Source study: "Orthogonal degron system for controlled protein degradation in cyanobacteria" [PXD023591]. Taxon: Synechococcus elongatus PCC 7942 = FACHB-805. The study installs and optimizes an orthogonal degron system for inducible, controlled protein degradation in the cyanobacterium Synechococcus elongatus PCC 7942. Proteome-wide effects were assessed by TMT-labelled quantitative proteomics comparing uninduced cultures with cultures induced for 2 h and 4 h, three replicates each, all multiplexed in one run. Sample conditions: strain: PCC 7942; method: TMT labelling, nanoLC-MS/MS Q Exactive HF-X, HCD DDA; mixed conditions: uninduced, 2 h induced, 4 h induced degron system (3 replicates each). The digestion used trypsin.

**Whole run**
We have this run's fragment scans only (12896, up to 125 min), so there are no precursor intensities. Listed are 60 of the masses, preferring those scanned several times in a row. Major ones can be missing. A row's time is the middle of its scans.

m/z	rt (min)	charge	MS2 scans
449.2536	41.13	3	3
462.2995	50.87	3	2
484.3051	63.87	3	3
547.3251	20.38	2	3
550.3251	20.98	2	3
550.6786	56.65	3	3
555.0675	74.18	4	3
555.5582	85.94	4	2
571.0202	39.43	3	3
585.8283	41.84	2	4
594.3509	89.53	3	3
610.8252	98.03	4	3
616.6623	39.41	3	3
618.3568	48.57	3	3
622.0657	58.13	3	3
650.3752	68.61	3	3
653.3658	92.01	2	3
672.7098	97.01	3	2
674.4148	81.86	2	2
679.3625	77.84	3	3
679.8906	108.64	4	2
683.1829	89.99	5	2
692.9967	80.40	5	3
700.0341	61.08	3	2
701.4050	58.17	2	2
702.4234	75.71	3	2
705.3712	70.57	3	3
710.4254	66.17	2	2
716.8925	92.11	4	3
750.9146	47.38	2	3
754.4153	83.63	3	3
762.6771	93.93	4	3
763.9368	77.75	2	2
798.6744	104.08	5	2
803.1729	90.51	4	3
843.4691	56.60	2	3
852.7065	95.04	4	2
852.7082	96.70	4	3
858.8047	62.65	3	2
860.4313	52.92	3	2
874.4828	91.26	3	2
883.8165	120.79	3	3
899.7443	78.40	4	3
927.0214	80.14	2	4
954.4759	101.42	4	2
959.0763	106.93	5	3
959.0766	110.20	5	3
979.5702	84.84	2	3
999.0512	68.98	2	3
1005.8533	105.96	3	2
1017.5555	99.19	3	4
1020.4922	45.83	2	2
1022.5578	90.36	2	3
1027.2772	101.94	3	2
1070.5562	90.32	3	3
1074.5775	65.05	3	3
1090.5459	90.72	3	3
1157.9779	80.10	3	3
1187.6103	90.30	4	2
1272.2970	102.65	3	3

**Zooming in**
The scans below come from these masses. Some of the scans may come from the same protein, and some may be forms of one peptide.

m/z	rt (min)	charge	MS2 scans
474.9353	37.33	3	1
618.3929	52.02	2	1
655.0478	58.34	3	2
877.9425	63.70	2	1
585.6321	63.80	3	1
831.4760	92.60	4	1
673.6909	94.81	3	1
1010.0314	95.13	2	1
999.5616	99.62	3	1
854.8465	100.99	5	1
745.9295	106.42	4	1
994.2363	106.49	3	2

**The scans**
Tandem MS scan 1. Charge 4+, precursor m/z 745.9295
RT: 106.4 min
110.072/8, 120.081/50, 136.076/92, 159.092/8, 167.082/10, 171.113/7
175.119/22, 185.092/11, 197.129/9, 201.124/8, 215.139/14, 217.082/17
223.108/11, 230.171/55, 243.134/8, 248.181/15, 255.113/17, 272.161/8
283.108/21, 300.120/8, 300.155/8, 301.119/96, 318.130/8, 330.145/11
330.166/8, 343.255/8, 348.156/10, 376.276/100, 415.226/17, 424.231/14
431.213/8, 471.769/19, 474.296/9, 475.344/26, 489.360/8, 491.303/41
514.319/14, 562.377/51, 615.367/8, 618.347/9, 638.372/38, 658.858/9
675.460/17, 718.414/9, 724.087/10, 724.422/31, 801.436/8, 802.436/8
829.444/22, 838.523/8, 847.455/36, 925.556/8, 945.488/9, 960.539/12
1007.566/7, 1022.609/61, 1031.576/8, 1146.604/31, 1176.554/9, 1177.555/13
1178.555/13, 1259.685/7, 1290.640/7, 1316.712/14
Peak labels: 376.276 y1; 475.344 y2; 562.377 y3; 675.460 y4; 838.523 y5; 925.556 y6; 1022.609 y7; 343.255 b1; 474.296 b2; 618.347 b4; 847.455 b6; 960.539 b7; 1031.576 b8; 1146.604 b9; 1259.685 b10; 1316.712 b11; 829.444 b6-H2O; 167.082 internal PS-H2O; 171.113 internal LG; 185.092 internal PS; 197.129 internal VP; 201.124 internal LS; 215.139 internal TL; 217.082 internal SE; 243.134 internal EL; 272.161 internal GIT; 300.120 internal TSE-H2O; 300.155 internal LAD; 318.130 internal TSE; 330.145 internal PSY-H2O; 330.166 internal SEL; 348.156 internal PSY; 431.213 internal ITSE; 136.076 immonium Y; 230.171 cleaved tag
Best hit: [TMT6plex]-LMSGQTLADLGITSELVPSYLSVK[TMT6plex] - 90%

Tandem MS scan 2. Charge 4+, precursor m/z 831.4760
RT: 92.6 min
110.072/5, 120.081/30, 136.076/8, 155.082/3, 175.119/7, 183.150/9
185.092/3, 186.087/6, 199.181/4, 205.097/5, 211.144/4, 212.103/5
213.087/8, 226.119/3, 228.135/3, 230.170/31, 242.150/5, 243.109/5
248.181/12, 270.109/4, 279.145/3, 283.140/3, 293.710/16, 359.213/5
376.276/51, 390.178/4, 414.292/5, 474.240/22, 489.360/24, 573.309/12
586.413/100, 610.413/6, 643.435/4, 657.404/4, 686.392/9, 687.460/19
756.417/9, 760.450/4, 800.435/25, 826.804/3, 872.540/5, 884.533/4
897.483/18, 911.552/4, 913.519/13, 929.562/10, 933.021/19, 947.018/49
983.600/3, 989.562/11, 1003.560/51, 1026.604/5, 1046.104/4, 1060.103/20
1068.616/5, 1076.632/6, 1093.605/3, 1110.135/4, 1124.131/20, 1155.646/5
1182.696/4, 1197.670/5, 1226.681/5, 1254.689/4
Peak labels: 376.276 y1; 489.360 y2; 586.413 y3; 293.710 y3²⁺; 687.460 y4; 872.540 y6; 929.562 y7; 1076.632 y8; 359.213 b1; 474.240 b2; 573.309 b3; 686.392 b4; 800.435 b5; 913.519 b6; 1026.604 b7; 1155.646 b8; 1226.681 b9; 756.417 b11²⁺; 897.483 b14²⁺; 947.018 b15²⁺; 1003.560 b16²⁺; 1060.103 b17²⁺; 1124.131 b18²⁺; 1197.670 b19²⁺; 1254.689 b21²⁺; 911.552 y7-H2O; 183.150 internal PL-CO; 186.087 internal QG; 205.097 internal FG; 211.144 internal PL; 226.119 internal PQ; 228.135 internal LN; 242.150 internal IQ; 243.109 internal GGQ; 283.140 internal PQG; 390.178 internal QFGG; 120.081 immonium F; 230.170 cleaved tag
Best hit: [TMT6plex]-EDVLNILEAERPQGVIIQFGGQTPLK[TMT6plex] - 99%

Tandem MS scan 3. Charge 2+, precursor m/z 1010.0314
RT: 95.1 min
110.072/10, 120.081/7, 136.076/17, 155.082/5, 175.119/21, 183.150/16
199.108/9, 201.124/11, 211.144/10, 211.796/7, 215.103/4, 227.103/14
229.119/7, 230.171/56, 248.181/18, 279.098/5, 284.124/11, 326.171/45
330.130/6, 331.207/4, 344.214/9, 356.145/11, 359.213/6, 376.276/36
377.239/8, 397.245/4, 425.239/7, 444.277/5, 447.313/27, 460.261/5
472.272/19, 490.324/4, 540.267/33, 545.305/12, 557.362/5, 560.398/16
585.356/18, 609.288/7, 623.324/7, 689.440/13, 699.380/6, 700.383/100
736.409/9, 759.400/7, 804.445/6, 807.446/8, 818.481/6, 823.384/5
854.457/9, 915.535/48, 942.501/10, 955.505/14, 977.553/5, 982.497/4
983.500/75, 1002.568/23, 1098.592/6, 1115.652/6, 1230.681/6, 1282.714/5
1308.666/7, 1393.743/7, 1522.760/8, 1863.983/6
Peak labels: 175.119 y1; 545.305 y5; 759.400 y7; 377.239 b1; 490.324 b2; 804.445 b5; 120.081 immonium F; 230.171 cleaved tag
Best hit: [TMT6plex]-FLENAIEVDVDALADR - 90%
Probably mixed in: [TMT6plex]-NQIDPGEPLDVDIYDLSPEELAK[TMT6plex]/3 at m/z 1010.20, with 376.276 y1; 447.313 y2; 472.272 b2; 560.398 y3; 585.356 b3; 689.440 y4; 700.383 b4; 818.481 y5; 854.457 b6; 915.535 y6; 983.500 b7; 1002.568 y7; 1115.652 y8; 1230.681 y9; 1308.666 b10; 1393.743 y10; 1522.760 b12

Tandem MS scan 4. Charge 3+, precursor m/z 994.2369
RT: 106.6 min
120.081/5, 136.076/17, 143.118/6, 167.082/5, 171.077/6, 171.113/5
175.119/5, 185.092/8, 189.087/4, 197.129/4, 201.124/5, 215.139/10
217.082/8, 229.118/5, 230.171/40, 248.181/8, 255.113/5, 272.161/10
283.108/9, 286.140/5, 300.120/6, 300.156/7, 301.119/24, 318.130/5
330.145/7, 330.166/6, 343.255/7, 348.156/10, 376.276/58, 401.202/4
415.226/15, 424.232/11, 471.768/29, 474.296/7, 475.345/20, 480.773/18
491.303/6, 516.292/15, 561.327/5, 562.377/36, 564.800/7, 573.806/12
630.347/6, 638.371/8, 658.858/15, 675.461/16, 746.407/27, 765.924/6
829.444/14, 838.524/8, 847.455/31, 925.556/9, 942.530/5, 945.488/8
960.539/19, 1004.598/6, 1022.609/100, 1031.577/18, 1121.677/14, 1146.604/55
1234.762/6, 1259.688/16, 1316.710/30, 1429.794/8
Same neutral mass as scan 1, at another charge and at about the same time. Recurring here: that scan's b11, y1, y2, y3, y4, y5, y6 and y7.
Peak labels: 376.276 y1; 475.345 y2; 562.377 y3; 675.461 y4; 838.524 y5; 925.556 y6; 1022.609 y7; 1121.677 y8; 1234.762 y9; 343.255 b1; 474.296 b2; 561.327 b3; 746.407 b5; 847.455 b6; 960.539 b7; 1031.577 b8; 1146.604 b9; 1259.688 b10; 1316.710 b11; 1429.794 b12; 1004.598 y7-H2O; 829.444 b6-H2O; 942.530 b7-H2O; 143.118 internal LG-CO; 167.082 internal PS-H2O; 171.077 internal TS-H2O; 171.113 internal LG; 185.092 internal PS; 189.087 internal TS; 197.129 internal VP; 201.124 internal LS; 215.139 internal TL; 217.082 internal SE; 229.118 internal DL; 272.161 internal GIT; 286.140 internal DLG; 300.120 internal TSE-H2O; 300.156 internal LAD; 318.130 internal TSE; 330.145 internal PSY-H2O; 330.166 internal SEL; 348.156 internal PSY; 401.202 internal TLAD; 136.076 immonium Y; 230.171 cleaved tag
Best hit: [TMT6plex]-LMSGQTLADLGITSELVPSYLSVK[TMT6plex] - 90%

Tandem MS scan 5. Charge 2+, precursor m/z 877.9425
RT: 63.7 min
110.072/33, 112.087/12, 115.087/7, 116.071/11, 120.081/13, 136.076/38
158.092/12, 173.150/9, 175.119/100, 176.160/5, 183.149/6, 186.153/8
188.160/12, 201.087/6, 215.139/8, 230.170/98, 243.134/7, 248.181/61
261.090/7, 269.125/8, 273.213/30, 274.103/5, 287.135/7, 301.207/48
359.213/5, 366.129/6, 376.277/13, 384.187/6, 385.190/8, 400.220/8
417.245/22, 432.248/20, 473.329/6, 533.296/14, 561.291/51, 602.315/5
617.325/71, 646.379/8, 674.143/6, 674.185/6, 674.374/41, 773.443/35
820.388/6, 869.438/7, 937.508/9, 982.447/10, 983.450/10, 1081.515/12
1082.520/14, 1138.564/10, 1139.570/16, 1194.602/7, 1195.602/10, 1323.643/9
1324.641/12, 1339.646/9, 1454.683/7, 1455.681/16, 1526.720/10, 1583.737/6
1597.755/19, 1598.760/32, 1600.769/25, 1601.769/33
Peak labels: 175.119 y1; 417.245 y3; 617.325 y5; 982.447 y8; 1081.515 y9; 1194.602 y10; 1323.643 y11; 1454.683 y12; 301.207 b1; 432.248 b2; 561.291 b3; 674.374 b4; 773.443 b5; 1138.564 b8; 158.092 y1-NH3; 287.135 y2-NH3; 400.220 y3-NH3; 273.213 a1; 533.296 a3; 646.379 a4; 869.438 precursor-NH3²⁺; 201.087 internal AE; 215.139 internal EI-CO; 243.134 internal EI; 261.090 internal ME; 274.103 internal SDA; 366.129 internal YSD; 112.087 immonium R-NH3; 136.076 immonium Y; 230.170 cleaved tag; 983.450 y8 isotope; 1082.520 y9 isotope; 1195.602 y10 isotope; 1324.641 y11 isotope
Best hit: [TMT6plex]-AMEIVYSDAELER - 99%

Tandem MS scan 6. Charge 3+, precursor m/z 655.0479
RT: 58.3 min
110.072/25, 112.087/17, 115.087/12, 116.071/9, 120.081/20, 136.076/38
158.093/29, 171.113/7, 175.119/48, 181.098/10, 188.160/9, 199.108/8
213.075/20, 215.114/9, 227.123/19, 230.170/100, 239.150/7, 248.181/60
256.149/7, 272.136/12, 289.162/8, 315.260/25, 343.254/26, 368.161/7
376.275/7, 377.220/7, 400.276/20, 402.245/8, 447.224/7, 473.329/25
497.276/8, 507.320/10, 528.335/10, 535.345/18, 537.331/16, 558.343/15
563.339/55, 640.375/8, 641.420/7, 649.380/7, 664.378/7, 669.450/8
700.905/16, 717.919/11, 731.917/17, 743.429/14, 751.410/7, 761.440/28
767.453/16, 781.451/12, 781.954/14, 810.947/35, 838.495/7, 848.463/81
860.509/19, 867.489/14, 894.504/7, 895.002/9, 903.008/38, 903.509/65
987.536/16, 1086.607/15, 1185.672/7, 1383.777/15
Peak labels: 175.119 y1; 289.162 y3; 402.245 y4; 664.378 y6; 751.410 y7; 848.463 y8; 700.905 y13²⁺; 810.947 y15²⁺; 343.254 b1; 400.276 b2; 563.339 b3; 761.440 b5; 860.509 b6; 558.343 b8²⁺; 731.917 b11²⁺; 781.451 b12²⁺; 158.093 y1-NH3; 215.114 y2-NH3; 272.136 y3-NH3; 987.536 y9-NH3; 1086.607 y10-NH3; 1185.672 y11-NH3; 1383.777 y13-NH3; 743.429 b5-H2O; 315.260 a1; 535.345 a3; 649.380 precursor-NH3³⁺; 171.113 internal LG; 181.098 internal PT-H2O; 199.108 internal PT; 447.224 internal PSYV; 112.087 immonium R-NH3; 136.076 immonium Y; 230.170 cleaved tag; 781.954 b12²⁺ isotope
Best hit: [TMT6plex]-IGYPTVVRPSYVLGGR - 99%

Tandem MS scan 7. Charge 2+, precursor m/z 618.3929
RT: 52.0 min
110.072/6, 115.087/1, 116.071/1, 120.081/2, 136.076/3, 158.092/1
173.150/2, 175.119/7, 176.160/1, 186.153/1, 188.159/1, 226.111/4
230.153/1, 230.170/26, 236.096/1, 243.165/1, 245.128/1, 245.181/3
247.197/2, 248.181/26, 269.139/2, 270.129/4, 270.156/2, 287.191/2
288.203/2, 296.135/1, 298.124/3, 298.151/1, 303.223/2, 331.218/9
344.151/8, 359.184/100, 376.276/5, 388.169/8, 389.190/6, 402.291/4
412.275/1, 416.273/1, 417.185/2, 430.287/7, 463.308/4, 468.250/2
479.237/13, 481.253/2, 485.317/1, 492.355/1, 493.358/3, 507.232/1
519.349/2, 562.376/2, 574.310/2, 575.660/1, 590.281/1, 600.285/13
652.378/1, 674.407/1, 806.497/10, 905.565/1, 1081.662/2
Peak labels: 376.276 y1; 463.308 y2; 562.376 y3; 806.497 y5; 905.565 y6; 331.218 b1; 430.287 b2; 674.407 b4; 412.275 b2-H2O; 303.223 a1; 402.291 a2; 120.081 immonium F; 230.170 cleaved tag
Best hit: [TMT6plex]-TVPFVSK[TMT6plex] - 90%

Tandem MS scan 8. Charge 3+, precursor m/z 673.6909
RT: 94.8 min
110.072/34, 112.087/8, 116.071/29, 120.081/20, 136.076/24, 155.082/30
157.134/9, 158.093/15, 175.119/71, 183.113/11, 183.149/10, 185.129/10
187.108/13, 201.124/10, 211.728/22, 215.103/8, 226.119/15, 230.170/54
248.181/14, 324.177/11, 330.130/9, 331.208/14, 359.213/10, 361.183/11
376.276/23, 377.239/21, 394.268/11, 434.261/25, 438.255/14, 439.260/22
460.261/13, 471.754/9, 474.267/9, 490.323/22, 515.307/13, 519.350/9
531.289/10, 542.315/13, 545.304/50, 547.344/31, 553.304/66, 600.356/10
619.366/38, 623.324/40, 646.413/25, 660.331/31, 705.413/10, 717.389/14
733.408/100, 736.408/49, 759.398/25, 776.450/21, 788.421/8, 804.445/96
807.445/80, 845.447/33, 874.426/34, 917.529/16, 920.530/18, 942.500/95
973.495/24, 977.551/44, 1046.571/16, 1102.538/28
The same neutral mass as scan 3, in a different charge state and at about the same time. Shared peaks include that scan's b1, b2, b5, y1, y5 and y7.
Peak labels: 175.119 y1; 361.183 y3; 474.267 y4; 545.304 y5; 660.331 y6; 759.398 y7; 874.426 y8; 973.495 y9; 1102.538 y10; 377.239 b1; 490.323 b2; 619.366 b3; 733.408 b4; 804.445 b5; 917.529 b6; 1046.571 b7; 158.093 y1-NH3; 705.413 a4; 776.450 a5; 330.130 internal DVD; 112.087 immonium R-NH3; 120.081 immonium F; 230.170 cleaved tag
Best hit: [TMT6plex]-FLENAIEVDVDALADR - 99%
Probably mixed in: [TMT6plex]-ETYLALGVPGASVAEGVR/3 at m/z 673.38, with 331.208 y3; 460.261 b2; 531.289 y5; 623.324 b3; 717.389 y7; 736.408 b4; 788.421 y8; 807.445 b5; 845.447 y9; 920.530 b6; 942.500 y10; 977.551 b7

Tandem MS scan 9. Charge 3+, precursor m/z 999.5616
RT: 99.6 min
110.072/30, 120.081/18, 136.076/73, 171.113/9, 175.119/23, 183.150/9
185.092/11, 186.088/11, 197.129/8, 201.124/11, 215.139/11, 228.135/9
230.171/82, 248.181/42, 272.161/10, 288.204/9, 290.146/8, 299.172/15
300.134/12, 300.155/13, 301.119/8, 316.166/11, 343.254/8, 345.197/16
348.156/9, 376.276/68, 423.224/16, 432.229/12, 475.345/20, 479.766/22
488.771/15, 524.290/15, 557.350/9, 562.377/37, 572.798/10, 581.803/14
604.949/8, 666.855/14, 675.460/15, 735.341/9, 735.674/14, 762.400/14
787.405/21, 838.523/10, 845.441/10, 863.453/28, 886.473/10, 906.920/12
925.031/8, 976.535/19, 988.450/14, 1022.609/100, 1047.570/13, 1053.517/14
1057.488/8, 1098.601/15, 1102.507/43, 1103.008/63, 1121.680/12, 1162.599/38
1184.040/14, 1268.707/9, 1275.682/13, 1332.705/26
Relative to scan 1, the neutral mass is about 15.97 Da heavier. The peaks in common include that scan's b1, y1, y2, y3, y4, y5 and y7. Moved by the same mass: scan 1's b7 to 976.535, b8 to 1047.570, b9 to 1162.599, b10 to 1275.682, b11 to 1332.705.
Peak labels: 376.276 y1; 475.345 y2; 562.377 y3; 675.460 y4; 838.523 y5; 1022.609 y7; 1121.680 y8; 343.254 b1; 762.400 b5; 863.453 b6; 976.535 b7; 1047.570 b8; 1162.599 b9; 1275.682 b10; 1332.705 b11; 845.441 b6-H2O; 1098.601 b9-CH4SO; 1268.707 b11-CH4SO; 272.161 internal GIT; 300.155 internal LAD; 348.156 internal PSY; 136.076 immonium Y; 230.171 cleaved tag
Best hit: [TMT6plex]-LM[Oxidation]SGQTLADLGITSELVPSYLSVK[TMT6plex] - 99%

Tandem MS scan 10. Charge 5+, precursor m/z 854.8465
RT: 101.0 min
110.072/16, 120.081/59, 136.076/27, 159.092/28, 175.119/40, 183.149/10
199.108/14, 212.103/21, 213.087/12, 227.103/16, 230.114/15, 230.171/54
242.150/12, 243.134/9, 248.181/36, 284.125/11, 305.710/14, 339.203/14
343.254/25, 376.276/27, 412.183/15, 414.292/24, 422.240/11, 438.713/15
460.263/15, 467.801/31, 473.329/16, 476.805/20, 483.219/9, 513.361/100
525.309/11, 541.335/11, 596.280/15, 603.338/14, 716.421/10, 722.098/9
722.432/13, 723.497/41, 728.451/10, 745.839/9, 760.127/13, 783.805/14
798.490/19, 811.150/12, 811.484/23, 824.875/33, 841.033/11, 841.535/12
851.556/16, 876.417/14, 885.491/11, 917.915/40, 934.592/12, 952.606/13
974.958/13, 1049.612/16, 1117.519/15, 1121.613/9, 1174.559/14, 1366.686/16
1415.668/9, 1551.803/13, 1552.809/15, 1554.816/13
Peak labels: 175.119 y1; 460.263 y3; 876.417 y7; 438.713 y7²⁺; 596.280 y10²⁺; 745.839 y13²⁺; 824.875 y15²⁺; 917.915 y16²⁺; 1117.519 y20²⁺; 343.254 b1; 414.292 b2; 513.361 b3; 723.497 b5; 851.556 b6; 952.606 b7; 934.592 b7-H2O; 199.108 internal TP; 212.103 internal QT-H2O; 213.087 internal PD; 227.103 internal PE; 230.114 internal QT; 242.150 internal LQ; 284.125 internal PEG; 339.203 internal PLQ; 412.183 internal PEGQ; 483.219 internal PEGQA; 120.081 immonium F; 159.092 immonium W; 230.171 cleaved tag
Best hit: [TMT6plex]-LAVPLQTFLQTPEGQALGTQIWGTSPDSIDTAEDRER - 90%

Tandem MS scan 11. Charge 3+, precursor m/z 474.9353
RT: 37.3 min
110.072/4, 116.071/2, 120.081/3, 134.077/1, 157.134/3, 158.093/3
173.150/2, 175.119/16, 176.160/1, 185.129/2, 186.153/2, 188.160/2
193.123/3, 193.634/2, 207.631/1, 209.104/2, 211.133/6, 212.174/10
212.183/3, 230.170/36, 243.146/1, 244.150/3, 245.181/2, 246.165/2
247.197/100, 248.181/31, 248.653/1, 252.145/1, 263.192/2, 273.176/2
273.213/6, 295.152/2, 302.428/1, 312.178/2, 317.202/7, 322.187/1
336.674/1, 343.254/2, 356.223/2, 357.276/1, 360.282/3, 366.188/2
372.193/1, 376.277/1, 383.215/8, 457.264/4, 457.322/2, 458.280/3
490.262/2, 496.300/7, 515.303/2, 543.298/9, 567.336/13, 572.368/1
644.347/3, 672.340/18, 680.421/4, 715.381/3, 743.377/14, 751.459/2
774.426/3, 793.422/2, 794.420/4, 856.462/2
Peak labels: 175.119 y1; 312.178 y2; 383.215 y3; 496.300 y4; 248.653 y4²⁺; 567.336 y5; 680.421 y6; 751.459 y7; 317.202 b1; 543.298 b3; 672.340 b4; 743.377 b5; 856.462 b6; 158.093 y1-NH3; 295.152 y2-NH3; 366.188 y3-NH3; 515.303 a3; 644.347 a4; 715.381 a5; 322.187 internal IAH; 110.072 immonium H; 230.170 cleaved tag
Best hit: [TMT6plex]-SPEEALAIAHR - 99%

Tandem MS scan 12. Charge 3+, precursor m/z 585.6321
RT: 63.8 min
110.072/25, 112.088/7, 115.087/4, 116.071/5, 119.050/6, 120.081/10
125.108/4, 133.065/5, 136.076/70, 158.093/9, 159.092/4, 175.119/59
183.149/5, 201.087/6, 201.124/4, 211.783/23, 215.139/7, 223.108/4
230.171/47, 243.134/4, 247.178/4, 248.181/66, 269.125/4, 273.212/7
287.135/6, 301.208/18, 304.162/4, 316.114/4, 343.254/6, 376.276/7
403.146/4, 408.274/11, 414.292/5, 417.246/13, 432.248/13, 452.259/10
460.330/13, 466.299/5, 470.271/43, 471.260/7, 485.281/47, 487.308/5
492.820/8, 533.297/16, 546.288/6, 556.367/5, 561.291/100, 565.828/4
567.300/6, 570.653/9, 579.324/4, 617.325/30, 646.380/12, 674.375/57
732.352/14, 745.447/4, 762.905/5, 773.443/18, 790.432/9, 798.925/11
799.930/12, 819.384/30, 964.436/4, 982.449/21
The same neutral mass as scan 5, in a different charge state and at about the same time. Shared peaks include that scan's b2, b3, b4, b5, y1, y3, y5 and y8.
Peak labels: 175.119 y1; 304.162 y2; 417.246 y3; 546.288 y4; 617.325 y5; 732.352 y6; 819.384 y7; 982.449 y8; 301.208 b1; 432.248 b2; 561.291 b3; 674.375 b4; 773.443 b5; 158.093 y1-NH3; 287.135 y2-NH3; 964.436 y8-H2O; 273.212 a1; 533.297 a3; 646.380 a4; 745.447 a5; 201.087 internal AE; 215.139 internal EI-CO; 243.134 internal EI; 316.114 internal DAE; 403.146 internal SDAE; 112.088 immonium R-NH3; 136.076 immonium Y; 230.171 cleaved tag
Best hit: [TMT6plex]-AMEIVYSDAELER - 99%

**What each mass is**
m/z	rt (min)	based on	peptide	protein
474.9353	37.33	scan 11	[TMT6plex]-SPEEALAIAHR	carB
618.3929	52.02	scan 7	[TMT6plex]-TVPFVSK[TMT6plex]	carB
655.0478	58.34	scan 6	[TMT6plex]-IGYPTVVRPSYVLGGR	carB
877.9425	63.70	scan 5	[TMT6plex]-AMEIVYSDAELER	carB
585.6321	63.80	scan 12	[TMT6plex]-AMEIVYSDAELER	carB
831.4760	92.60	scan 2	[TMT6plex]-EDVLNILEAERPQGVIIQFGGQTPLK[TMT6plex]	carB
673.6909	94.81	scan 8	[TMT6plex]-FLENAIEVDVDALADR	carB
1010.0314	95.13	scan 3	[TMT6plex]-FLENAIEVDVDALADR	carB
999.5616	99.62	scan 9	[TMT6plex]-LM[Oxidation]SGQTLADLGITSELVPSYLSVK[TMT6plex]	carB
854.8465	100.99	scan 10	[TMT6plex]-LAVPLQTFLQTPEGQALGTQIWGTSPDSIDTAEDRER	carB
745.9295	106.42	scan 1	[TMT6plex]-LMSGQTLADLGITSELVPSYLSVK[TMT6plex]	carB
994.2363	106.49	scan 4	[TMT6plex]-LMSGQTLADLGITSELVPSYLSVK[TMT6plex]	carB

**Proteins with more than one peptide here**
- Scans 1, 2, 3, 4, 5, 6, 7, 8, 9, 10, 11 and 12: 8 peptides of Carbamoyl phosphate synthase large chain (carB, Q31QC6). These scans cover residues 637-699, 719-758, 777-792, 872-878 and 891-914 of its 1097 residues.